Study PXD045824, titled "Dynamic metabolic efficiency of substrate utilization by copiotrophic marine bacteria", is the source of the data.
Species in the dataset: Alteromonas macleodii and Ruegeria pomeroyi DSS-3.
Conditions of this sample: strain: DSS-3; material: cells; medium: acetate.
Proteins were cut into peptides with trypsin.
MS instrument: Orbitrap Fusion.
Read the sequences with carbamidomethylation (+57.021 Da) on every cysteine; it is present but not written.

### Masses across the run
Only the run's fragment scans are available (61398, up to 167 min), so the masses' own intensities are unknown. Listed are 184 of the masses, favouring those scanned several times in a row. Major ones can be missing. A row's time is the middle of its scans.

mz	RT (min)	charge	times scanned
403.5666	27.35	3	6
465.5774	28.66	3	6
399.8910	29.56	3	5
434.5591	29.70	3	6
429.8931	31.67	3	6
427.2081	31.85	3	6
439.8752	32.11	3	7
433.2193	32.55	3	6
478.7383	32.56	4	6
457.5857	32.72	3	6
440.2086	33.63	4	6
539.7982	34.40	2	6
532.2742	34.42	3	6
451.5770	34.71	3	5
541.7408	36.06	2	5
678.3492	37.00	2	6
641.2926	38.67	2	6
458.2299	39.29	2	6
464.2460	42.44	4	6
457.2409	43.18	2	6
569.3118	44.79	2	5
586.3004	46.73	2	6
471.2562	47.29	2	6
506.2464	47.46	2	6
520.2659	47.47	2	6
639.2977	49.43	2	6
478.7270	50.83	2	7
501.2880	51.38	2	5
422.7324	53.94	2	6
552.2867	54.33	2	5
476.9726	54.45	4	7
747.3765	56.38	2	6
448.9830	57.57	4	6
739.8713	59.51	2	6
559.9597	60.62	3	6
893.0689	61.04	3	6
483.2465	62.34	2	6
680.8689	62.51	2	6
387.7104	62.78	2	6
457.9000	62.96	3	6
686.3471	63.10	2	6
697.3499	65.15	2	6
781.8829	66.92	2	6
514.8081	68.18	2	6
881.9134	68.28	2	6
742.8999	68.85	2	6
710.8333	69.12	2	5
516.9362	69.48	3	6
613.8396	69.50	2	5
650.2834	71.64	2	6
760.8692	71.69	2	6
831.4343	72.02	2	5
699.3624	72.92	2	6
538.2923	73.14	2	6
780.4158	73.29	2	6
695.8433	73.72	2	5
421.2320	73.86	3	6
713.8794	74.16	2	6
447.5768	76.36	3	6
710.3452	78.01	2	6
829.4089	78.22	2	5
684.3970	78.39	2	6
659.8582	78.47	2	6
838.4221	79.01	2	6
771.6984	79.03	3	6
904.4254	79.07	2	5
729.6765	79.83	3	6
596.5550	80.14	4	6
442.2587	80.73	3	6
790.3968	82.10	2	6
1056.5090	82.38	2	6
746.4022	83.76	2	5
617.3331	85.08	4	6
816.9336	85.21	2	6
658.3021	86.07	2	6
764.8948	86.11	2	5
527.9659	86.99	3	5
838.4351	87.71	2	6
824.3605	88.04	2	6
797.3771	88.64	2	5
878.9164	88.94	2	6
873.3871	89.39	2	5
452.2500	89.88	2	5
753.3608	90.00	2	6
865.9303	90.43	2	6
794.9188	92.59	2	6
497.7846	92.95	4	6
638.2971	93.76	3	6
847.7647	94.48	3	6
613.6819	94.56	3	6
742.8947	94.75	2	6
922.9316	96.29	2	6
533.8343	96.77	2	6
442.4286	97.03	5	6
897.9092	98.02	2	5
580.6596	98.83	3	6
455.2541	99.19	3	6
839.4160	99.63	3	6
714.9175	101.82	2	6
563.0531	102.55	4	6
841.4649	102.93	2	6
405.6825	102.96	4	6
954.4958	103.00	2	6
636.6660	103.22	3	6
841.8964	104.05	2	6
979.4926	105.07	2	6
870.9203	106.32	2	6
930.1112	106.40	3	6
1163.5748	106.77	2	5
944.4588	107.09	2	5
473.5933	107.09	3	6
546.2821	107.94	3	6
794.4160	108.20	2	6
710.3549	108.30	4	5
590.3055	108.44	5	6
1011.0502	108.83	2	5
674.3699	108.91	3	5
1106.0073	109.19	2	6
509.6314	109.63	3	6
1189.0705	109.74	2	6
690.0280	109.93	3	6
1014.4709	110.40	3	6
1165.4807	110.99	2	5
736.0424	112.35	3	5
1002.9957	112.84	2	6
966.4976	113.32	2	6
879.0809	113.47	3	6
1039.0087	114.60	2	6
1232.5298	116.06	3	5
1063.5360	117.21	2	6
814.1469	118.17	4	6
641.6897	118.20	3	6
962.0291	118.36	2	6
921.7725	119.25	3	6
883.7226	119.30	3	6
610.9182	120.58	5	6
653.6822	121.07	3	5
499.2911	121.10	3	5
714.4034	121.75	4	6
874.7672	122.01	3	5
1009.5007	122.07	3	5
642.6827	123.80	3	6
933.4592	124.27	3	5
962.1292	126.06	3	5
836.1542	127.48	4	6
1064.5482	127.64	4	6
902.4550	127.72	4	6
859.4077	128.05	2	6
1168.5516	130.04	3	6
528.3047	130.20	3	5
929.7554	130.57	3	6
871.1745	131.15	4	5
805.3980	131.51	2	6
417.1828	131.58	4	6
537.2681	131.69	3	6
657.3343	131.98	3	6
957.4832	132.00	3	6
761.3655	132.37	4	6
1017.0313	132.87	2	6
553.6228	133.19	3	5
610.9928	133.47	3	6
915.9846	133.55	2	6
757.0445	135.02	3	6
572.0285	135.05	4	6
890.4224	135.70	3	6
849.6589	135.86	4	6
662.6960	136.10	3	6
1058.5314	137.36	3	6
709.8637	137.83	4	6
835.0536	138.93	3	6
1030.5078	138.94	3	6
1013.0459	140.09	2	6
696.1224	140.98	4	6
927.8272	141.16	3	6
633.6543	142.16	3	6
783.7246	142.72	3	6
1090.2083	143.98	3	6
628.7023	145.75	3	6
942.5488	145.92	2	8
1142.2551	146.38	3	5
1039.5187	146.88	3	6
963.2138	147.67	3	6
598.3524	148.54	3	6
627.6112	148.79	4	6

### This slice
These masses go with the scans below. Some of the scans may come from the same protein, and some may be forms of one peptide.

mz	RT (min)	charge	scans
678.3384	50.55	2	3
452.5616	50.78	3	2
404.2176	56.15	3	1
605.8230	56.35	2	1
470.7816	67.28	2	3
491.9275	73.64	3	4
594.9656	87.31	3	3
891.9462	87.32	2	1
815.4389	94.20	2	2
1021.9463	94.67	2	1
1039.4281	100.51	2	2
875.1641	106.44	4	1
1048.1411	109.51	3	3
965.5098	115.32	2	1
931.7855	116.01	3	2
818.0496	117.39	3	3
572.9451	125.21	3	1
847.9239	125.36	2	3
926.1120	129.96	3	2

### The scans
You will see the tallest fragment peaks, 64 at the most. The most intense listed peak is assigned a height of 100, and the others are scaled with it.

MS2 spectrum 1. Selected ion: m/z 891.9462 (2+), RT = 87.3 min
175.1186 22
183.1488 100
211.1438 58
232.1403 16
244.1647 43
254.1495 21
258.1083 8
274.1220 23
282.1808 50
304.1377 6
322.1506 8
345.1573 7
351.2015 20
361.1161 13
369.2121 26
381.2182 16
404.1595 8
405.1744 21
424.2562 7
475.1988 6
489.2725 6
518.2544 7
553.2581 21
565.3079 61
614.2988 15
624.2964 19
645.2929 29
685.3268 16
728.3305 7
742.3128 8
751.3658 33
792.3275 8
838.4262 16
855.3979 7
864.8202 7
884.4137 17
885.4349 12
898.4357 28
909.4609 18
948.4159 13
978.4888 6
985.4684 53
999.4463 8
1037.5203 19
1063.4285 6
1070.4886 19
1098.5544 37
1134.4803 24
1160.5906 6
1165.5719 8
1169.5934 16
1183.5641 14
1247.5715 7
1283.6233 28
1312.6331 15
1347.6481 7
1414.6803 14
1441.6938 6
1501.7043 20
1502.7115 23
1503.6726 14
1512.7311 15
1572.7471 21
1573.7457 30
Peak annotations:
y2 +PK: 244.1647
y3 +H: 381.2182
y5 +PS: 565.3079
y7 +GE: 751.3658
y8 +F: 898.4357
y9 +S: 985.4684
y10 +L: 1098.5544
y11 +A: 1169.5934
y12 +N: 1283.6233
y13 +M: 1414.6803
y14 +S: 1501.7043
y15 +A: 1572.7471
b2 +PI: 211.1438
b3 +A: 282.1808
b4 +S: 369.2121
b6 +MN: 614.2988
b7 +A: 685.3268
b9 +LS: 885.4349
b4-H2O: 351.2015
a2: 183.1488
internal PSH-H2O: 304.1377
internal PSH: 322.1506
internal ASMN: 404.1595
y14 iso1: 1502.7115
y15 iso1: 1573.7457
Leading candidate: PIASMNALSFGEPSHPK
Certainty: high

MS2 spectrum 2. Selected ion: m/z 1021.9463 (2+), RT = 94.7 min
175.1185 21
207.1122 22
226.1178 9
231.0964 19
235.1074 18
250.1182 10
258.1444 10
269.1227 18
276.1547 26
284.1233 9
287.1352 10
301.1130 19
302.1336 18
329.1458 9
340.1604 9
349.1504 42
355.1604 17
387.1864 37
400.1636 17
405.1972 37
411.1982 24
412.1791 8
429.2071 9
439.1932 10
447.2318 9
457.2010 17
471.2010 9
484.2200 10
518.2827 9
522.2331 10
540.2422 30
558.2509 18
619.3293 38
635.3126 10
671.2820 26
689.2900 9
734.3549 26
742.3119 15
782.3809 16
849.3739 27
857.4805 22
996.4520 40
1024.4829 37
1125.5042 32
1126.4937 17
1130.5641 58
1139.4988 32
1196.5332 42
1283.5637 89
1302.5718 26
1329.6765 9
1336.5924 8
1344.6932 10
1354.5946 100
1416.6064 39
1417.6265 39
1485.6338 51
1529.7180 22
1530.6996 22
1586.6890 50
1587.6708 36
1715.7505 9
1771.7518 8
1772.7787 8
Peak annotations:
y2 +EK: 276.1547
y3 +E: 405.1972
y4 +I: 518.2827
y5 +T: 619.3293
y6 +D: 734.3549
y7 +D: 849.3739
y8 +F: 996.4520
y9 +E: 1125.5042
y10 +A: 1196.5332
y11 +S: 1283.5637
y12 +A: 1354.5946
y13 +M: 1485.6338
y14 +T: 1586.6890
y17 +GGA: 1771.7518
b4: 329.1458
b6 +GA: 457.2010
b7 +T: 558.2509
b8 +M: 689.2900
y2-H2O: 258.1444
y3-H2O: 387.1864
y12-H2O: 1336.5924
b6-H2O: 439.1932
b7-H2O: 540.2422
b8-H2O: 671.2820
b9-H2O: 742.3119
a6: 429.2071
internal GGAT: 287.1352
Leading candidate: DGVGGATMASAEFDDTIEEK
Certainty: high
Probable second peptide in the scan: SFNYLNYDGGQFSTSQGR (2+), giving y1 175.1185, b2 235.1074, b3 349.1504, y4 447.2318, y6 635.3126, y7 782.3809, y10 1024.4829, y11 1139.4988, y12 1302.5718, y13 1416.6064

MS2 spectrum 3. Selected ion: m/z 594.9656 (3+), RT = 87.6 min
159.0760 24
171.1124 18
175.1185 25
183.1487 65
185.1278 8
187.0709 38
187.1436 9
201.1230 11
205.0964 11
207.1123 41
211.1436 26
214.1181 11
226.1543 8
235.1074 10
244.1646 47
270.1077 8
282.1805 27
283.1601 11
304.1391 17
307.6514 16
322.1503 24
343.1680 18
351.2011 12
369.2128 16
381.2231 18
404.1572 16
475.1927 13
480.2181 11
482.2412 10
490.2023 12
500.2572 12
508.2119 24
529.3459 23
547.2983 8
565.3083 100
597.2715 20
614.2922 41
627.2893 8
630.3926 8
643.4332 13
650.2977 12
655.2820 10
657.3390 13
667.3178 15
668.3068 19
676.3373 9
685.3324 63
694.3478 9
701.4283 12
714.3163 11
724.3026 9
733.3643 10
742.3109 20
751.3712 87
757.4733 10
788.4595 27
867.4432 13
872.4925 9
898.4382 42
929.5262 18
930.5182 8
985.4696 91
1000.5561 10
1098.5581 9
Same neutral mass as scan 1, in a different charge state and at about the same time. Shared peaks include scan 1's b7, y2, y3, y5, y7, y8, y9 and y10.
Peak annotations:
y2 +PK: 244.1646
y3 +H: 381.2231
y5 +PS: 565.3083
y5(2+): 283.1601
y6 +E: 694.3478
y7 +G: 751.3712
y8 +F: 898.4382
y9 +S: 985.4696
y10 +L: 1098.5581
b2 +PI: 211.1436
b3 +A: 282.1805
b4 +S: 369.2128
b5 +M: 500.2572
b6 +N: 614.2922
b7 +A: 685.3324
y2-H2O: 226.1543
y5-H2O: 547.2983
y6-H2O: 676.3373
y7-H2O: 733.3643
b4-H2O: 351.2011
b5-H2O: 482.2412
b6-NH3: 597.2715
b7-H2O: 667.3178
b7-NH3: 668.3068
b9-H2O: 867.4432
a2: 183.1487
a7: 657.3390
internal AS: 159.0760
internal IA: 185.1278
internal GE: 187.0709
internal LS: 201.1230
internal FG: 205.0964
internal SF-CO: 207.1123
internal SF: 235.1074
internal PSH-H2O: 304.1391
internal PSH: 322.1503
internal ASMN: 404.1572
Leading candidate: PIASMNALSFGEPSHPK
Certainty: high

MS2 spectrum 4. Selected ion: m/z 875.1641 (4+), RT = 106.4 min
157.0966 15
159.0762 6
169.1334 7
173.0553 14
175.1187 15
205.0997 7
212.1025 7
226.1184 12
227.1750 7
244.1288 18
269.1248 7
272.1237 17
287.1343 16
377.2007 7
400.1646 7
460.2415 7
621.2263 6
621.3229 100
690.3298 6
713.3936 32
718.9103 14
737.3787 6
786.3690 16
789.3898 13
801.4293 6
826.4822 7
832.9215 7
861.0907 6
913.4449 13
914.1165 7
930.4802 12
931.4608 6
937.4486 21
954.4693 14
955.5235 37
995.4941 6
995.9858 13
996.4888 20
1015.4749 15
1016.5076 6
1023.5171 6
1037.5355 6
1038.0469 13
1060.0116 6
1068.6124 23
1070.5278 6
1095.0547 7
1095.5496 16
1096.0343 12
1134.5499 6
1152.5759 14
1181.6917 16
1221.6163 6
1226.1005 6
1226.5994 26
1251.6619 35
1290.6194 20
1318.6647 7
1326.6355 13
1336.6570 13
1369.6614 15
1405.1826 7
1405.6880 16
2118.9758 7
Peak annotations:
y3 +TEK: 377.2007
y5 +PF: 621.3229
y13(2+): 737.3787
y14(2+) +K: 801.4293
y16(2+) +EE: 930.4802
y18(2+) +TI: 1037.5355
y19(2+) +D: 1095.0547
y20(2+) +D: 1152.5759
y21(2+) +F: 1226.1005
y22(2+) +E: 1290.6194
y24(2+) +SA: 1369.6614
y24(3+): 913.4449
y25(2+) +A: 1405.1826
b2 +DG: 173.0553
b3 +V: 272.1237
a3: 244.1288
internal GGAT: 287.1343
y19(2+) iso1: 1095.5496
y25(2+) iso1: 1405.6880
Leading candidate: DGVGGATMASAEFDDTIEEKRPTVQVGDPFTEK
Certainty: fairly high

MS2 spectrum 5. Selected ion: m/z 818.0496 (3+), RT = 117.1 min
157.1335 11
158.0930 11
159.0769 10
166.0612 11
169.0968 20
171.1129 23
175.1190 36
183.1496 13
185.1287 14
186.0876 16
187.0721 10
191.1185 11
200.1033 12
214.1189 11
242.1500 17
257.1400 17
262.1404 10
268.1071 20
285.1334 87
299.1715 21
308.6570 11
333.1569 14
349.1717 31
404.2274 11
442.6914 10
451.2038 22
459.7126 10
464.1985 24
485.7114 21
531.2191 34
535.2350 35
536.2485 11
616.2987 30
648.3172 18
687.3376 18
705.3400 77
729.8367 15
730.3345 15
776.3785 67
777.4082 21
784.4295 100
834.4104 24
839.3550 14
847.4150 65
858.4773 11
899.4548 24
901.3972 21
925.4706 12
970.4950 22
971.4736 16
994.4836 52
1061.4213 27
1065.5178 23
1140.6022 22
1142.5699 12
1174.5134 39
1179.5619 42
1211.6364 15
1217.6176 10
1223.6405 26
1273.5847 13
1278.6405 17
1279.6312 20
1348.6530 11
Peak annotations:
y2 +DK: 262.1404
y3 +S: 349.1717
y4 +D: 464.1985
y5 +A: 535.2350
y6 +L: 648.3172
y7 +G: 705.3400
y8 +A: 776.3785
y9 +A: 847.4150
y10 +F: 994.4836
y11 +A: 1065.5178
y12 +N: 1179.5619
y13 +V: 1278.6405
b2 +FH: 285.1334
b5 +PAY: 616.2987
b6 +N: 730.3345
b8 +GN: 901.3972
b8(2+): 451.2038
b9 +C: 1061.4213
b9(2+): 531.2191
b10 +L: 1174.5134
b11 +V: 1273.5847
b13(2+) +NA: 729.8367
y7-H2O: 687.3376
b8-NH3(2+): 442.6914
a2: 257.1400
internal LA-CO: 157.1335
internal NA-CO: 158.0930
internal AD-CO: 159.0769
internal PA: 169.0968
internal GL: 171.1129
internal LA: 185.1287
internal NA: 186.0876
internal AD: 187.0721
internal AAG: 200.1033
internal VN: 214.1189
internal AGL: 242.1500
internal NAF: 333.1569
Leading candidate: FHPAYNGNCLVNAFAAGLADSDK
Certainty: high

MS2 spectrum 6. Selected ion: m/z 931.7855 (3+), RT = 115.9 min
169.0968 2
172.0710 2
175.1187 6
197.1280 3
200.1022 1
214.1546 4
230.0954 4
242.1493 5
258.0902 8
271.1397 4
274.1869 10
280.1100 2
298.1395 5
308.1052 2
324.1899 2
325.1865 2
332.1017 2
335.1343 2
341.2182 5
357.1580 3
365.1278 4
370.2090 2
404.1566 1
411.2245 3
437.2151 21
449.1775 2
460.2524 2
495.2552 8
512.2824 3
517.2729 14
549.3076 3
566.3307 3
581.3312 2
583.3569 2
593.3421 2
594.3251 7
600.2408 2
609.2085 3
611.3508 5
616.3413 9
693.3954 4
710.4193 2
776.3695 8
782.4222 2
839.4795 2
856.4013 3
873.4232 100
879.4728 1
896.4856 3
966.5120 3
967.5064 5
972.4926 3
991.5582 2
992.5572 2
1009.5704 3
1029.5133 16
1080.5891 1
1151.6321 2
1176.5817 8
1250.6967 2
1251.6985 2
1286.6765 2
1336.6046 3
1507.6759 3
Peak annotations:
y1 +R: 175.1187
y2 +V: 274.1869
y4 +GE: 460.2524
y5 +G: 517.2729
y6 +V: 616.3413
y7 +C: 776.3695
y8 +P: 873.4232
y8(2+): 437.2151
y9 +V: 972.4926
y10 +G: 1029.5133
y11 +F: 1176.5817
y12 +C: 1336.6046
y14 +GN: 1507.6759
b2 +QL: 242.1493
b3 +V: 341.2182
b5 +NG: 512.2824
b6 +V: 611.3508
b7 +V: 710.4193
b9 +EG: 896.4856
b10 +I: 1009.5704
b13 +GGY: 1286.6765
y8-NH3: 856.4013
b3-NH3: 324.1899
b5-NH3: 495.2552
b6-H2O: 593.3421
b6-NH3: 594.3251
b7-NH3: 693.3954
b10-H2O: 991.5582
a2: 214.1546
a6: 583.3569
internal NG: 172.0710
internal VP: 197.1280
internal PC-CO: 230.0954
internal PC: 258.0902
internal VNG: 271.1397
internal CF-CO: 280.1100
internal CF: 308.1052
internal GNC: 332.1017
internal YGN: 335.1343
internal VPC: 357.1580
internal CFG: 365.1278
internal VNGV: 370.2090
internal PCVGGE: 600.2408
b10-H2O iso1: 992.5572
Leading candidate: QLVNGVVEGIGGYGNCFGVPCVGGEVR
Certainty: high

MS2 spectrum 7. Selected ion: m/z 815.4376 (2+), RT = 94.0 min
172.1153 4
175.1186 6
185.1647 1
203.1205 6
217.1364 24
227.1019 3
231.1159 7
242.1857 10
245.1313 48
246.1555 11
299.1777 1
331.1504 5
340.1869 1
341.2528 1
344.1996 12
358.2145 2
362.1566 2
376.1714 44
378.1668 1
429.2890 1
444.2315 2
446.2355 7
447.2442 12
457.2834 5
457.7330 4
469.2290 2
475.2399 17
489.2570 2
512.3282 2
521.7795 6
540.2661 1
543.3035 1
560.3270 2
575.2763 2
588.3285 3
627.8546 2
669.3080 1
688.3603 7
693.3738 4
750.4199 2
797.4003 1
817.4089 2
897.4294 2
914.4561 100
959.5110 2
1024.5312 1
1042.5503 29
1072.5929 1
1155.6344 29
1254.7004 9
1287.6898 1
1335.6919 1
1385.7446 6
Peak annotations:
y1 +R: 175.1186
y2 +A: 246.1555
y4 +AE: 446.2355
y5 +E: 575.2763
y6 +L: 688.3603
y7 +E: 817.4089
y8 +P: 914.4561
y8(2+): 457.7330
y9 +K: 1042.5503
y9(2+): 521.7795
y10 +L: 1155.6344
y11 +V: 1254.7004
y11(2+): 627.8546
y12 +M: 1385.7446
y12(2+): 693.3738
b2 +ML: 245.1313
b3 +M: 376.1714
b4 +V: 475.2399
b5 +L: 588.3285
y8-NH3: 897.4294
y9-H2O: 1024.5312
a2: 217.1364
a4: 447.2442
a5: 560.3270
internal MV-CO: 203.1205
internal PE: 227.1019
internal MV: 231.1159
internal LK: 242.1857
internal PEL: 340.1869
internal VLK: 341.2528
internal LMV: 344.1996
internal LMVL: 457.2834
internal PELE: 469.2290
internal PELEA: 540.2661
internal PELEAE: 669.3080
Leading candidate: MLMVLKPELEAEAR
Certainty: high

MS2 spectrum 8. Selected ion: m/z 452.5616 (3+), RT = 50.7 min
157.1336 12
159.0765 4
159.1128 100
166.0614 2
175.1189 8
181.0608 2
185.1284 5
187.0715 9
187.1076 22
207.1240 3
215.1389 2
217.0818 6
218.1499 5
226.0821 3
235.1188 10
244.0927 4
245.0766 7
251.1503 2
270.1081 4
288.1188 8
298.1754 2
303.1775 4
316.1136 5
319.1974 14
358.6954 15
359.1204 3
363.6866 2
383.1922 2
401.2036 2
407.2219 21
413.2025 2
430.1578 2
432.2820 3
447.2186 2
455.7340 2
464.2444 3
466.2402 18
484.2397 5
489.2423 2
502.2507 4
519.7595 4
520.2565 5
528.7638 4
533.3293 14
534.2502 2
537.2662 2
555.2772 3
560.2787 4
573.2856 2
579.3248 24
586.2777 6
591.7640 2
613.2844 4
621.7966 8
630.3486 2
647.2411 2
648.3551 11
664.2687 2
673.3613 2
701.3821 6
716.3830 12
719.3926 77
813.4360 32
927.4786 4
Peak annotations:
y1 +R: 175.1189
y2 +Q: 303.1775
y3 +Y: 466.2402
y4 +L: 579.3248
y5 +H: 716.3830
y5(2+): 358.6954
y6 +P: 813.4360
y6(2+): 407.2219
y7 +N: 927.4786
y7(2+): 464.2444
y8(2+) +E: 528.7638
y9(2+) +D: 586.2777
y10(2+) +A: 621.7966
b2 +IA: 185.1284
y7-NH3(2+): 455.7340
y8-H2O(2+): 519.7595
y8-NH3(2+): 520.2565
y10-NH3(2+): 613.2844
a2: 157.1336
internal ADE: 316.1136
internal DEN: 359.1204
internal ADEN: 430.1578
Leading candidate: IADENPHLYQR
Certainty: high
Probable second peptide in the scan: SVADTLTAK (2+), giving b2 187.1076, y2 218.1499, y3 319.1974, y4 432.2820, y5 533.3293, y6 648.3551, y7 719.3926

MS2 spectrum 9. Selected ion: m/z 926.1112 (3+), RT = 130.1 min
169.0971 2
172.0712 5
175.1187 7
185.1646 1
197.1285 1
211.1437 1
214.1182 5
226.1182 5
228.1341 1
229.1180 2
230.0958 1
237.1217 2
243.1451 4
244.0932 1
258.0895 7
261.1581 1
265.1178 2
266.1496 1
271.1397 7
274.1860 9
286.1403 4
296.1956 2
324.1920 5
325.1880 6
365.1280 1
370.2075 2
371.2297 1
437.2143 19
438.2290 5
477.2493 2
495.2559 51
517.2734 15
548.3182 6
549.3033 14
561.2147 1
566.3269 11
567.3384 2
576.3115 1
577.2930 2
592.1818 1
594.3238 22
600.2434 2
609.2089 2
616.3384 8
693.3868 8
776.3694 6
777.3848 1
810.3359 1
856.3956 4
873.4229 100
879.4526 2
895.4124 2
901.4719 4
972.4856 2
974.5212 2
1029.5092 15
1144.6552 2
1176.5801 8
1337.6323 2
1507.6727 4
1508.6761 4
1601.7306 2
Compared with scan 6, this peptide measures about 17.02 Da lighter. The peaks in common include that scan's y6, y7, y8, y8(2+), y9, y10, y11 and y14. Shifted by that mass: scan 6's b3 to 324.1920, b5 to 495.2559, b6 to 594.3238, b7 to 693.3868, b9 to 879.4526.
Peak annotations:
y1 +R: 175.1187
y2 +V: 274.1860
y5 +GGE: 517.2734
y6 +V: 616.3384
y7 +C: 776.3694
y8 +P: 873.4229
y8(2+): 437.2143
y9 +V: 972.4856
y10 +G: 1029.5092
y11 +F: 1176.5801
y14 +GNC: 1507.6727
b3 +(pyro)-QLV: 324.1920
b4 +N: 438.2290
b5 +G: 495.2559
b6 +V: 594.3238
b7 +V: 693.3868
b9 +EG: 879.4526
y8-NH3: 856.3956
b5-H2O: 477.2493
b6-H2O: 576.3115
b6-NH3: 577.2930
b10-H2O: 974.5212
a2: 197.1285
a3: 296.1956
a6: 566.3269
internal NG: 172.0712
internal VN: 214.1182
internal GIG: 228.1341
internal VE: 229.1180
internal PC-CO: 230.0958
internal GGE: 244.0932
internal PC: 258.0895
internal VNG: 271.1397
internal VEG: 286.1403
internal CFG: 365.1280
internal VNGV: 370.2075
internal PCVGGE: 600.2434
y14 iso1: 1508.6761
Leading candidate: (pyro)-QLVNGVVEGIGGYGNCFGVPCVGGEVR
Certainty: high

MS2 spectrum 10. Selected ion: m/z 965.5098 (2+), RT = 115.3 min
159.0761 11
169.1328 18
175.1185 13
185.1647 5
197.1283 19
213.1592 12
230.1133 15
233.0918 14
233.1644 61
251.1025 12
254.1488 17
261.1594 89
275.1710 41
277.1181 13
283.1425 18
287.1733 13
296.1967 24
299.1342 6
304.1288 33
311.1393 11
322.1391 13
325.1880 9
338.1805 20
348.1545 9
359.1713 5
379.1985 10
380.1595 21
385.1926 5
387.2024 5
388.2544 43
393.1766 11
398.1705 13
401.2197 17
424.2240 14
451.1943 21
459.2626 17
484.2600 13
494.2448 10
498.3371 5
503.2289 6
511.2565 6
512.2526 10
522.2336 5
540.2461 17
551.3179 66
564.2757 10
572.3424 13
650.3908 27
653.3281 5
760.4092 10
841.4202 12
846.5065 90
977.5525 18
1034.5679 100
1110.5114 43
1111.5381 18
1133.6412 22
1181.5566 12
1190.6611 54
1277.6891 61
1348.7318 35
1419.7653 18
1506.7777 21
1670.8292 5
Peak annotations:
y3 +GAK: 275.1710
y4 +L: 388.2544
y5 +Y: 551.3179
y6 +V: 650.3908
y8 +PV: 846.5065
y9 +M: 977.5525
y10 +G: 1034.5679
y11 +V: 1133.6412
y12 +G: 1190.6611
y13 +S: 1277.6891
y14 +A: 1348.7318
y15 +A: 1419.7653
b2 +IF: 261.1594
b3 +Y: 424.2240
b4 +S: 511.2565
b6 +AA: 653.3281
b12: 1181.5566
b5-H2O: 564.2757
a2: 233.1644
internal SA: 159.0761
internal PV-CO: 169.1328
internal PV: 197.1283
internal SAA: 230.1133
internal YS-H2O: 233.0918
internal YS: 251.1025
internal FY-CO: 283.1425
internal PVV: 296.1967
internal YSA-H2O: 304.1288
internal FY: 311.1393
internal YSA: 322.1391
internal FYS-H2O: 380.1595
internal VGMP: 385.1926
internal YSAA: 393.1766
internal FYS: 398.1705
internal PVVY: 459.2626
internal PVVYL: 572.3424
Leading candidate: IFYSAASGVGMPVVYLGAK
Certainty: high

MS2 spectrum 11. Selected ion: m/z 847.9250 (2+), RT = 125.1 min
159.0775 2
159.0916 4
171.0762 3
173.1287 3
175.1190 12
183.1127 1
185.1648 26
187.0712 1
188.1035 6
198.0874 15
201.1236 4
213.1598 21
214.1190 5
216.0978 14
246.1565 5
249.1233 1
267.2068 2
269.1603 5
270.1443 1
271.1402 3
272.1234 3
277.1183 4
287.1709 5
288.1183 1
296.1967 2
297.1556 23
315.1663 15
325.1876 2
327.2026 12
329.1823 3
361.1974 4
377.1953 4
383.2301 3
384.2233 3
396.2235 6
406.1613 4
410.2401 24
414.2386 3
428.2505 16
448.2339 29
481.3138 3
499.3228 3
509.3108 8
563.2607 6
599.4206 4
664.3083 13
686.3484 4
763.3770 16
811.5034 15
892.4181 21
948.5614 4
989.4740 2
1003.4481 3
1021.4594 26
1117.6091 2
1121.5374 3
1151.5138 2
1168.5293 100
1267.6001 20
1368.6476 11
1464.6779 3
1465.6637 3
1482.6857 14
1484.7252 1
Peak annotations:
y1 +R: 175.1190
y2 +A: 246.1565
y3 +M: 377.1953
y4 +A: 448.2339
y5 +D: 563.2607
y6 +T: 664.3083
y7 +V: 763.3770
y8 +E: 892.4181
y9 +E: 1021.4594
y10 +F: 1168.5293
y11 +V: 1267.6001
y12 +T: 1368.6476
y13 +N: 1482.6857
b2 +IV: 213.1598
b3 +N: 327.2026
b4 +T: 428.2505
y9-H2O: 1003.4481
y10-NH3: 1151.5138
y13-H2O: 1464.6779
y13-NH3: 1465.6637
b4-H2O: 410.2401
b5-H2O: 509.3108
a2: 185.1648
internal DA-CO: 159.0775
internal TV-CO: 173.1287
internal TV-H2O: 183.1127
internal DA: 187.0712
internal NT-CO: 188.1035
internal NT-H2O: 198.0874
internal TV: 201.1236
internal VN: 214.1190
internal NT: 216.0978
internal FE-CO: 249.1233
internal FE: 277.1183
internal TDA: 288.1183
internal FEE: 406.1613
Leading candidate: IVNTVFEEVTDAMAR
Certainty: high
Probable second peptide in the scan: KGETLIDTAMTLNAMHPDLLVVR (3+), giving b3 315.1663, y5 599.4206, y7 811.5034, y8 948.5614

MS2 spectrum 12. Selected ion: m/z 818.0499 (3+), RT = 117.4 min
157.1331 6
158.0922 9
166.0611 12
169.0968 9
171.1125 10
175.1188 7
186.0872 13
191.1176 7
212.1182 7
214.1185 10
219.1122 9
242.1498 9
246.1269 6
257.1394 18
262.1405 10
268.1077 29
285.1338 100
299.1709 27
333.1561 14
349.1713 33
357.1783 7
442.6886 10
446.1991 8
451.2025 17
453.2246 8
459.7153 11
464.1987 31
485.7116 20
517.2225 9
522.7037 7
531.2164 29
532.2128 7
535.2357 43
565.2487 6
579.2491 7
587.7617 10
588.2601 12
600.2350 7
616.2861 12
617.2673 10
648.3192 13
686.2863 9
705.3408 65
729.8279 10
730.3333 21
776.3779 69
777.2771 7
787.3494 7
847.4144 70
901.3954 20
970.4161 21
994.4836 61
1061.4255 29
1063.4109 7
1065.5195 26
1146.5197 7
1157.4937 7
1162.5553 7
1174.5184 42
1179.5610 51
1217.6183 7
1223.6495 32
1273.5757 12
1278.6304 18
Same precursor as scan 5 and at about the same time. Recurring here: scan 5's y6, y7, y8, y9, y10, y11, y12 and y13.
Peak annotations:
y2 +DK: 262.1405
y3 +S: 349.1713
y4 +D: 464.1987
y5 +A: 535.2357
y6 +L: 648.3192
y7 +G: 705.3408
y8 +A: 776.3779
y9 +A: 847.4144
y10 +F: 994.4836
y11 +A: 1065.5195
y12 +N: 1179.5610
y13 +V: 1278.6304
b2 +FH: 285.1338
b4 +PA: 453.2246
b5 +Y: 616.2861
b6 +N: 730.3333
b7 +G: 787.3494
b8 +N: 901.3954
b8(2+): 451.2025
b9 +C: 1061.4255
b9(2+): 531.2164
b10 +L: 1174.5184
b10(2+): 587.7617
b11 +V: 1273.5757
b13(2+) +NA: 729.8279
y5-H2O: 517.2225
b8-NH3(2+): 442.6886
b9-NH3(2+): 522.7037
b10-NH3(2+): 579.2491
a2: 257.1394
a10: 1146.5197
internal NA-CO: 158.0922
internal PA: 169.0968
internal GL: 171.1125
internal NA: 186.0872
internal AF-CO: 191.1176
internal VN: 214.1185
internal AF: 219.1122
internal AGL: 242.1498
internal NAF: 333.1561
internal GLAD: 357.1783
internal PAYNGN: 617.2673
b10(2+) iso1: 588.2601
Leading candidate: FHPAYNGNCLVNAFAAGLADSDK
Certainty: high

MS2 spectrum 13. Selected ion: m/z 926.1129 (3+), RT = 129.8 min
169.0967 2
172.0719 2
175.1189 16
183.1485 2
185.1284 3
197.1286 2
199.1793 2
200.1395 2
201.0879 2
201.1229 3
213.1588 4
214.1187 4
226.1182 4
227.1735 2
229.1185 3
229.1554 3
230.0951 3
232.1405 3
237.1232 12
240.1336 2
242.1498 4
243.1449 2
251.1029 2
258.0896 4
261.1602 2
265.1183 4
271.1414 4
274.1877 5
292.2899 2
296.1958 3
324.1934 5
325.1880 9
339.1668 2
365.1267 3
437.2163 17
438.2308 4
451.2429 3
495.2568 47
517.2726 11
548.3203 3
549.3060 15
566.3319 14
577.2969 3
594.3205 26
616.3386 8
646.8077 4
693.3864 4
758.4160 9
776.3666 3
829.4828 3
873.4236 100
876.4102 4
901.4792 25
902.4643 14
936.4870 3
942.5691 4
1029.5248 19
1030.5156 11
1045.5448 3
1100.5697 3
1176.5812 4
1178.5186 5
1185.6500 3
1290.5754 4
Same precursor as scan 9 and at about the same time. Shared peaks include that scan's y2, y5, y6, y7, y8, y8(2+), y10 and y11.
Peak annotations:
y1 +R: 175.1189
y2 +V: 274.1877
y5 +GGE: 517.2726
y6 +V: 616.3386
y7 +C: 776.3666
y8 +P: 873.4236
y8(2+): 437.2163
y10 +GV: 1029.5248
y11 +F: 1176.5812
b3 +(pyro)-QLV: 324.1934
b4 +N: 438.2308
b5 +G: 495.2568
b6 +V: 594.3205
b7 +V: 693.3864
b6-NH3: 577.2969
a2: 197.1286
a3: 296.1958
a6: 566.3319
internal NG: 172.0719
internal VE-CO: 201.1229
internal LV: 213.1588
internal VN: 214.1187
internal VE: 229.1185
internal PC-CO: 230.0951
internal PC: 258.0896
internal VNG: 271.1414
internal CFG: 365.1267
Leading candidate: (pyro)-QLVNGVVEGIGGYGNCFGVPCVGGEVR
Certainty: high

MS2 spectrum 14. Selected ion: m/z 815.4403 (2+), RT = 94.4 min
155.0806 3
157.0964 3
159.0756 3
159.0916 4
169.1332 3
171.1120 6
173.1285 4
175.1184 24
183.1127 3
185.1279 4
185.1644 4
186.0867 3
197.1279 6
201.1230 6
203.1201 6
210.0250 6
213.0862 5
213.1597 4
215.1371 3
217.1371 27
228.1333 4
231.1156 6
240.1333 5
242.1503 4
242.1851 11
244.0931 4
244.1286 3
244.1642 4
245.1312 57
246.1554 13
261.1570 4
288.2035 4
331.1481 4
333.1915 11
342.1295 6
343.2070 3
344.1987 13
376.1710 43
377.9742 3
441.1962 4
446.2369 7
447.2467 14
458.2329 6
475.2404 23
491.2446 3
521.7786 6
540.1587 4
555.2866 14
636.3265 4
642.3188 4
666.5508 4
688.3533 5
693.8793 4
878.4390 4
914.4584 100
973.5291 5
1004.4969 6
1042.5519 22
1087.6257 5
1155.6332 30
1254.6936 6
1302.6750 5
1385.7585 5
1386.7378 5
The same precursor as scan 7 and at about the same time. Shared peaks include scan 7's y2, y4, y6, y8, y9, y9(2+), y10 and y11.
Peak annotations:
y1 +R: 175.1184
y2 +A: 246.1554
y4 +AE: 446.2369
y6 +LE: 688.3533
y8 +PE: 914.4584
y9 +K: 1042.5519
y9(2+): 521.7786
y10 +L: 1155.6332
y11 +V: 1254.6936
b2 +ML: 245.1312
b3 +M: 376.1710
b4 +V: 475.2404
a2: 217.1371
a4: 447.2467
internal VL-CO: 185.1644
internal MV-CO: 203.1201
internal VL: 213.1597
internal MV: 231.1156
internal LK: 242.1851
internal LMV: 344.1987
Leading candidate: MLMVLKPELEAEAR
Certainty: high

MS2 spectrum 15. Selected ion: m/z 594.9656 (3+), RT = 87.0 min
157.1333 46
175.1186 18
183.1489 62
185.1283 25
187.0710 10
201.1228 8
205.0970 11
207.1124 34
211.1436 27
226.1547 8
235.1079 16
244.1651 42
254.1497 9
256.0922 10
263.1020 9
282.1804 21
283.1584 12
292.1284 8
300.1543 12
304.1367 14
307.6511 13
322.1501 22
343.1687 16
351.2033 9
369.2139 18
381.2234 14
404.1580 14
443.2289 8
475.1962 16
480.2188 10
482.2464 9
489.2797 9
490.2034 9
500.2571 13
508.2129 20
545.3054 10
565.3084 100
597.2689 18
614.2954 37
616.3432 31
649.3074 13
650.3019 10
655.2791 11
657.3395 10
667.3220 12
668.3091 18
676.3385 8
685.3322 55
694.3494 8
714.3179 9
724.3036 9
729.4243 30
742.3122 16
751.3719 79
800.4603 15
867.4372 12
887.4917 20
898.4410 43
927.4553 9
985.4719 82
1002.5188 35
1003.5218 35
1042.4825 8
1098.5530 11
The same precursor as scan 3. The peaks in common include scan 3's y3, y5, y5(2+), y6, y7, y8, y9 and y10.
Peak annotations:
y2 +PK: 244.1651
y3 +H: 381.2234
y5 +PS: 565.3084
y5(2+): 283.1584
y6 +E: 694.3494
y7 +G: 751.3719
y8 +F: 898.4410
y9 +S: 985.4719
y10 +L: 1098.5530
b2 +PI: 211.1436
b3 +A: 282.1804
b4 +S: 369.2139
b5 +M: 500.2571
b6 +N: 614.2954
b7 +A: 685.3322
y2-H2O: 226.1547
y6-H2O: 676.3385
b4-H2O: 351.2033
b5-H2O: 482.2464
b6-NH3: 597.2689
b7-H2O: 667.3220
b7-NH3: 668.3091
b9-H2O: 867.4372
a2: 183.1489
a7: 657.3395
internal IA-CO: 157.1333
internal IA: 185.1283
internal GE: 187.0710
internal LS: 201.1228
internal FG: 205.0970
internal SF-CO: 207.1124
internal SF: 235.1079
internal SFG: 292.1284
internal PSH: 322.1501
internal ASMN: 404.1580
Leading candidate: PIASMNALSFGEPSHPK
Certainty: high

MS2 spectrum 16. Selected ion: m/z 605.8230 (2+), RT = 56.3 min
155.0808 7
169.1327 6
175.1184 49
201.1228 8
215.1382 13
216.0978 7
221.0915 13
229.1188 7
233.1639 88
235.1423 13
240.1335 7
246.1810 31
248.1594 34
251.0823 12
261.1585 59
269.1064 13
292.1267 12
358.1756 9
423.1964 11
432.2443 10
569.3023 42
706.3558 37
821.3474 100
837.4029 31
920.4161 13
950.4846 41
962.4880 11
Peak annotations:
y2 +VK: 246.1810
y4 +GE: 432.2443
y5 +H: 569.3023
y6 +H: 706.3558
y7 +M: 837.4029
y8 +I: 950.4846
b2 +FL: 261.1585
a2: 233.1639
internal EV-CO: 201.1228
internal EV: 229.1188
internal MH: 269.1064
internal HGEV: 423.1964
Leading candidate: FLIMHHGEVK
Certainty: high

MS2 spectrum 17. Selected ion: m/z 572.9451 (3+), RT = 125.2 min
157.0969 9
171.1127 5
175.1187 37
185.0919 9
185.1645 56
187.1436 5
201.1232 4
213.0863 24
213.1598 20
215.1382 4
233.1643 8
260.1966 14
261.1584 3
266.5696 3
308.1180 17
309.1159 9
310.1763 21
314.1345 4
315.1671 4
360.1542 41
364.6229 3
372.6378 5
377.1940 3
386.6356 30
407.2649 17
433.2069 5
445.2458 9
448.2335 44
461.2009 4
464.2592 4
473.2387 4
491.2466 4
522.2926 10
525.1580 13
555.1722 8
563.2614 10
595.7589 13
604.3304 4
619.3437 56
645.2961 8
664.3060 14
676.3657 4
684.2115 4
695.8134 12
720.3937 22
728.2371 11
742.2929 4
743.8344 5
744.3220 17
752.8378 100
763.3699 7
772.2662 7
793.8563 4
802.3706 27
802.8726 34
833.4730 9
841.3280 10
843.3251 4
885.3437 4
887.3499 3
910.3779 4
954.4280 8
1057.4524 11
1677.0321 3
Against scan 11, the neutral mass is about 21.98 Da heavier. Shared peaks include that scan's b2, y1, y3, y4, y5, y6 and y7.
Peak annotations:
y1 +R: 175.1187
y3 +MA: 377.1940
y4 +A: 448.2335
y5 +D: 563.2614
y6 +T: 664.3060
y7 +V: 763.3699
y10(2+) +FE(na)E: 595.7589
y11(2+) +V: 645.2961
y12(2+) +T: 695.8134
y13(2+) +N: 752.8378
y14(2+) +V: 802.3706
b2 +IV: 213.1598
y13-H2O(2+): 743.8344
y13-NH3(2+): 744.3220
y14-NH3(2+): 793.8563
b3-NH3: 310.1763
a2: 185.1645
internal TV: 201.1232
internal VNT: 315.1671
y14(2+) iso1: 802.8726
Leading candidate: IVNTVFEEVTDAMAR + a sodium ion in place of a proton (+21.982 Da) (site open)
Certainty: fairly high

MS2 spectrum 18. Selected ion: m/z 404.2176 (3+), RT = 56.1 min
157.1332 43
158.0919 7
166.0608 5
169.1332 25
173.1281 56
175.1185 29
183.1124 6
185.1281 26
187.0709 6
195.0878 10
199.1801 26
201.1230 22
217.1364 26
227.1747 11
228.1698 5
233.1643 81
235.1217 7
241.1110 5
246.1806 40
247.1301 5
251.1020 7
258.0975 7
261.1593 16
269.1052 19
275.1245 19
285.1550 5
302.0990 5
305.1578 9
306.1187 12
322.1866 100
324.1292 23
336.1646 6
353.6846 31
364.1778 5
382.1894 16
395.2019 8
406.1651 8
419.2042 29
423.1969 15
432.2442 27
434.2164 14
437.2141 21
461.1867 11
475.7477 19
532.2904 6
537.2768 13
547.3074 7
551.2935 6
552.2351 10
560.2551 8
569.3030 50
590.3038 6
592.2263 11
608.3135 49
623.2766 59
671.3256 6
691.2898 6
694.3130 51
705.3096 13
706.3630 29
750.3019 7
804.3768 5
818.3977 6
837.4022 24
The same neutral mass as scan 16, at another charge and at about the same time. Shared peaks include that scan's b2, y2, y4, y5, y6 and y7.
Peak annotations:
y2 +VK: 246.1806
y4 +GE: 432.2442
y5 +H: 569.3030
y5(2+): 285.1550
y6 +H: 706.3630
y6(2+): 353.6846
y7 +M: 837.4022
y7(2+): 419.2042
y8(2+) +I: 475.7477
y9(2+) +L: 532.2904
b2 +FL: 261.1593
y2-H2O: 228.1698
y5-H2O: 551.2935
a2: 233.1643
internal HGE-H2O: 306.1187
internal HGE: 324.1292
internal IMH: 382.1894
internal MHH: 406.1651
internal HGEV: 423.1969
internal HHGE: 461.1867
Leading candidate: FLIMHHGEVK
Certainty: high

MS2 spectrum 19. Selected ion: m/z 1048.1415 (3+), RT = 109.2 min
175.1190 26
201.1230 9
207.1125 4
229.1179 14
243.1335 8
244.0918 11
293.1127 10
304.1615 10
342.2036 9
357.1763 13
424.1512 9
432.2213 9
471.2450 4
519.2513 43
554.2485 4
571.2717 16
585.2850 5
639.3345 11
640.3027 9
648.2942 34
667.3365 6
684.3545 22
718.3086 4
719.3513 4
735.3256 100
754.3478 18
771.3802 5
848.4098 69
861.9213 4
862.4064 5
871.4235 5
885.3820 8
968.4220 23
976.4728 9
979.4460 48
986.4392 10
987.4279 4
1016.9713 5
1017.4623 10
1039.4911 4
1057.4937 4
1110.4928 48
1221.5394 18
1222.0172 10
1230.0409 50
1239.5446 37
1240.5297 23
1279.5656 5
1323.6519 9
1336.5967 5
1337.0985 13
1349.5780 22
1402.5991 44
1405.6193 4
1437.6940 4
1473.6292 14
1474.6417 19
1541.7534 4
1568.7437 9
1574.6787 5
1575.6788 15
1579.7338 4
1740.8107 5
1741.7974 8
Peak annotations:
y1 +R: 175.1190
y2 +E: 304.1615
y3 +Q: 432.2213
y4 +S: 519.2513
y5 +E: 648.2942
y6 +S: 735.3256
y7 +L: 848.4098
y8 +M: 979.4460
y9 +M: 1110.4928
y10 +E: 1239.5446
y11 +Y: 1402.5991
y12 +A: 1473.6292
y13 +T: 1574.6787
y20(2+): 1230.0409
y21(2+) +V: 1279.5656
y22(2+) +N: 1336.5967
b2 +LD: 229.1179
b3 +L: 342.2036
b4 +E: 471.2450
b5 +N: 585.2850
b6 +V: 684.3545
b11: 1323.6519
b12 +N: 1437.6940
b12(2+): 719.3513
b13 +M: 1568.7437
b15 +TA: 1740.8107
b17(2+) +YE: 1016.9713
y6-NH3: 718.3086
b6-NH3: 667.3365
b15-NH3(2+): 862.4064
a2: 201.1230
internal LE: 243.1335
internal EN: 244.0918
internal YE: 293.1127
internal LEN: 357.1763
internal YEM: 424.1512
internal PQREE: 640.3027
internal PQREEN: 754.3478
y22(2+) iso1: 1337.0985
y12 iso1: 1474.6417
Leading candidate: LDLENVPQREENMTAYEMMLSESQER
Certainty: high

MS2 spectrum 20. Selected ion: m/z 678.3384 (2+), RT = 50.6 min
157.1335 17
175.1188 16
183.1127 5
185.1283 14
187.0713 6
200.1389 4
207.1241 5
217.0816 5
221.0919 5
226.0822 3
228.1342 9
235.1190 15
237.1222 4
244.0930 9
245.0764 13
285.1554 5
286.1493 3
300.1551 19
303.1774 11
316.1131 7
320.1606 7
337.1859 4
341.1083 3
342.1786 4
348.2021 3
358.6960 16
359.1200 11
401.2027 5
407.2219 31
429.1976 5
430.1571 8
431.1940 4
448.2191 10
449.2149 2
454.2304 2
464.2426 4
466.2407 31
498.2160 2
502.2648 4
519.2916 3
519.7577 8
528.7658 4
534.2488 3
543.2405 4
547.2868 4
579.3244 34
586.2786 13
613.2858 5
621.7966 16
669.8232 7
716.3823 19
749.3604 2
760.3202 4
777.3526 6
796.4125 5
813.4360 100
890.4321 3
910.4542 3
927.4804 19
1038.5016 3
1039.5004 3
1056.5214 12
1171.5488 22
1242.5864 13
The same neutral mass as scan 8, in a different charge state and at about the same time. Shared peaks include scan 8's y5(2+), y6, y6(2+), y7, y7(2+), y8(2+), y9(2+) and y10(2+).
Peak annotations:
y1 +R: 175.1188
y2 +Q: 303.1774
y3 +Y: 466.2407
y4 +L: 579.3244
y5 +H: 716.3823
y5(2+): 358.6960
y6 +P: 813.4360
y6(2+): 407.2219
y7 +N: 927.4804
y7(2+): 464.2426
y8 +E: 1056.5214
y8(2+): 528.7658
y9 +D: 1171.5488
y9(2+): 586.2786
y10 +A: 1242.5864
y10(2+): 621.7966
b2 +IA: 185.1283
b3 +D: 300.1551
b4 +E: 429.1976
b5 +N: 543.2405
b7 +PH: 777.3526
b8 +L: 890.4321
y2-NH3: 286.1493
y3-NH3: 449.2149
y6-NH3: 796.4125
y7-NH3: 910.4542
y8-H2O: 1038.5016
y8-NH3: 1039.5004
y8-H2O(2+): 519.7577
y10-NH3(2+): 613.2858
b7-NH3: 760.3202
a2: 157.1335
a4: 401.2027
a7: 749.3604
parent-NH3(2+): 669.8232
internal AD: 187.0713
internal PH-CO: 207.1241
internal DE-CO: 217.0816
internal EN-H2O: 226.0822
internal PH: 235.1190
internal EN: 244.0930
internal DE: 245.0764
internal ADE: 316.1131
internal DEN-H2O: 341.1083
internal PHL: 348.2021
internal DEN: 359.1200
internal ADEN: 430.1571
Leading candidate: IADENPHLYQR
Certainty: high

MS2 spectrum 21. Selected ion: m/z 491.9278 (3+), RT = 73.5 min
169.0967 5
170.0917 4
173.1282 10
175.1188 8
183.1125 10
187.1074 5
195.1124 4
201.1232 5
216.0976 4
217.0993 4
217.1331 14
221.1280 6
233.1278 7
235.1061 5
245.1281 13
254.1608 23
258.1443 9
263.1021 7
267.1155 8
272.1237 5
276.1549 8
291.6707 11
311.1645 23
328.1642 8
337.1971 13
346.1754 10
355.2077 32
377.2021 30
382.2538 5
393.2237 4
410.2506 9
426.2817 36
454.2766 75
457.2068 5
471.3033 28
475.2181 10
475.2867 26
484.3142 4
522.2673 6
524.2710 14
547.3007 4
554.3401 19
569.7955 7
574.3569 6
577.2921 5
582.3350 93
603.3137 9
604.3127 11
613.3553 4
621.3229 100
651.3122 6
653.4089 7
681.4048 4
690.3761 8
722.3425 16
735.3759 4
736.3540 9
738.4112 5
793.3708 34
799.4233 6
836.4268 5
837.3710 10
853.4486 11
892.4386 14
Peak annotations:
y2 +EK: 276.1549
y3 +T: 377.2021
y4 +F: 524.2710
y5 +P: 621.3229
y5(2+): 311.1645
y6 +D: 736.3540
y7 +G: 793.3708
y8 +V: 892.4386
b2 +RP: 254.1608
b3 +T: 355.2077
b4 +V: 454.2766
b5 +Q: 582.3350
b5(2+): 291.6707
b6 +V: 681.4048
b8 +GD: 853.4486
y2-H2O: 258.1443
y5-H2O: 603.3137
b3-H2O: 337.1971
b8-NH3: 836.4268
a4: 426.2817
a5: 554.3401
a6: 653.4089
internal TV-CO: 173.1282
internal TV-H2O: 183.1125
internal TV: 201.1232
internal PF-CO: 217.1331
internal PF: 245.1281
internal VGD: 272.1237
internal PFT-H2O: 328.1642
internal PFT: 346.1754
internal PFTE: 475.2181
Leading candidate: RPTVQVGDPFTEK
Certainty: high

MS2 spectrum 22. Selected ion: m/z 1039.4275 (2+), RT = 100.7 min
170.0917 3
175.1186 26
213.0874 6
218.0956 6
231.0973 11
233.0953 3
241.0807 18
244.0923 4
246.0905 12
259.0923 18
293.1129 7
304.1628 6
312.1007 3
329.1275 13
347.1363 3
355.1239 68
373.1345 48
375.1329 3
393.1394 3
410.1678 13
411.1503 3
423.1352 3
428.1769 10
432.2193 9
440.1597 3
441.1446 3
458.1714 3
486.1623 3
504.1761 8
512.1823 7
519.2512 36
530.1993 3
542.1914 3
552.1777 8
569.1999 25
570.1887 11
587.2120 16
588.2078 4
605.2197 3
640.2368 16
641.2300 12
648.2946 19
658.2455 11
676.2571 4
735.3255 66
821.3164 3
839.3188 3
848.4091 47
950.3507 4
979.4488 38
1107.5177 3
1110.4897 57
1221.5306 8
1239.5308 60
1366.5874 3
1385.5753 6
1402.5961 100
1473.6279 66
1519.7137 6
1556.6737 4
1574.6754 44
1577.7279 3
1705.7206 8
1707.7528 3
Relative to scan 19, the neutral mass is about 1064.56 Da lighter. Shared peaks include that scan's y6, y7, y8, y9, y10, y11, y12 and y13. Moved by the same mass: scan 19's b11 to 259.0923 (b2 here), b12 to 373.1345 (b3 here), b13 to 504.1761 (b4 here), b15 to 676.2571 (b6 here).
Peak annotations:
y1 +R: 175.1186
y2 +E: 304.1628
y3 +Q: 432.2193
y4 +S: 519.2512
y5 +E: 648.2946
y6 +S: 735.3255
y7 +L: 848.4091
y8 +M: 979.4488
y9 +M: 1110.4897
y10 +E: 1239.5308
y11 +Y: 1402.5961
y12 +A: 1473.6279
y13 +T: 1574.6754
y14 +M: 1705.7206
b2 +EE: 259.0923
b3 +N: 373.1345
b4 +M: 504.1761
b5 +T: 605.2197
b6 +A: 676.2571
b7 +Y: 839.3188
y10-H2O: 1221.5306
y11-NH3: 1385.5753
y13-H2O: 1556.6737
b2-H2O: 241.0807
b3-H2O: 355.1239
b4-H2O: 486.1623
b5-H2O: 587.2120
b6-H2O: 658.2455
b7-H2O: 821.3164
b8-H2O: 950.3507
a2: 231.0973
internal NM-CO: 218.0956
internal MT: 233.0953
internal EN: 244.0923
internal NM: 246.0905
internal YE: 293.1129
internal NMT-H2O: 329.1275
internal NMT: 347.1363
internal ENM: 375.1329
Leading candidate: EENMTAYEMMLSESQER
Certainty: high

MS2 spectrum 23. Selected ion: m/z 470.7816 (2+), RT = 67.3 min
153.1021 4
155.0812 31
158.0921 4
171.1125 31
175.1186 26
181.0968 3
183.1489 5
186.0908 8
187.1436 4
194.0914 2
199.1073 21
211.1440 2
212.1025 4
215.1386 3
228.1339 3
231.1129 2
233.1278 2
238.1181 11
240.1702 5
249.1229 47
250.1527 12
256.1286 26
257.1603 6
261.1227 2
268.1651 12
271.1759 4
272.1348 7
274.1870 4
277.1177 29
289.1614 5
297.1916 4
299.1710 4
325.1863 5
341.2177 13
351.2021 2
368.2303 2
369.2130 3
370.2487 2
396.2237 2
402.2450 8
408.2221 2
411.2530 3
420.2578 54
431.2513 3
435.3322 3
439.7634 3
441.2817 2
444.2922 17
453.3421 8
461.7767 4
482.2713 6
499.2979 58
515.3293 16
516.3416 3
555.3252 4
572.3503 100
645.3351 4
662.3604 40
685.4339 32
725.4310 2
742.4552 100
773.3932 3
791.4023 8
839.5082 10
Peak annotations:
y1 +R: 175.1186
y2 +V: 274.1870
y4 +GI: 444.2922
y5 +A: 515.3293
y6 +G: 572.3503
y7 +L: 685.4339
y8 +G: 742.4552
y9 +P: 839.5082
y9(2+): 420.2578
b2 +TP: 199.1073
b3 +G: 256.1286
b4 +L: 369.2130
y1-NH3: 158.0921
y2-NH3: 257.1603
y6-NH3: 555.3252
y8-NH3: 725.4310
b2-H2O: 181.0968
b3-H2O: 238.1181
b4-H2O: 351.2021
b5-H2O: 408.2221
a2: 171.1125
a3: 228.1339
a4: 341.2177
parent-H2O(2+): 461.7767
internal PG: 155.0812
internal PGL: 268.1651
internal GLGA: 299.1710
internal PGLG: 325.1863
internal PGLGA: 396.2237
Leading candidate: TPGLGAGIVR
Certainty: high
Probable second peptide in the scan: FEYPINR (2+), giving b2 277.1177, y2 289.1614, y3 402.2450, y4 499.2979, y5 662.3604, y6 791.4023

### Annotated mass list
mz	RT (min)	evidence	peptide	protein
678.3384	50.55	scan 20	IADENPHLYQR	ihfB
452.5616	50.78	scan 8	IADENPHLYQR	ihfB
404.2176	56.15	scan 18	FLIMHHGEVK	purL
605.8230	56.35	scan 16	FLIMHHGEVK	purL
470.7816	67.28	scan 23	TPGLGAGIVR	purL
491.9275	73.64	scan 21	RPTVQVGDPFTEK	purL
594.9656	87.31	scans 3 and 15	PIASMNALSFGEPSHPK	purL
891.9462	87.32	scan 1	PIASMNALSFGEPSHPK	purL
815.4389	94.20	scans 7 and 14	MLMVLKPELEAEAR	purL
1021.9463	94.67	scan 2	DGVGGATMASAEFDDTIEEK	purL
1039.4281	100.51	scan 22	EENMTAYEMMLSESQER	purL
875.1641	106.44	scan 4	DGVGGATMASAEFDDTIEEKRPTVQVGDPFTEK	purL
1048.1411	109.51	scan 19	LDLENVPQREENMTAYEMMLSESQER	purL
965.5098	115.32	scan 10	IFYSAASGVGMPVVYLGAK	purL
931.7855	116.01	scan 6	QLVNGVVEGIGGYGNCFGVPCVGGEVR	purL
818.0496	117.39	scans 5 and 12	FHPAYNGNCLVNAFAAGLADSDK	purL
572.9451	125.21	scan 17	IVNTVFEEVTDAMAR + a sodium ion in place of a proton (+21.982 Da) (site open)	ihfB
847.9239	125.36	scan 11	IVNTVFEEVTDAMAR	ihfB
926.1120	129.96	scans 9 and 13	(pyro)-QLVNGVVEGIGGYGNCFGVPCVGGEVR	purL

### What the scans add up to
- Scans 1, 2, 3, 4, 5, 6, 7, 9, 10, 12, 13, 14, 15, 16, 18, 19, 21, 22 and 23: 12 peptides of Phosphoribosylformylglycinamidine synthase subunit PurL (purL, Q5LS98). These scans cover residues 123-139, 142-210, 214-246, 289-328, 350-359 and 429-438 of its 719 residues.
- Scans 8, 11, 17 and 20: 2 peptides of Integration host factor subunit beta (ihfB, Q5LV98). These scans cover residues 10-20 and 25-39 of its 94 residues.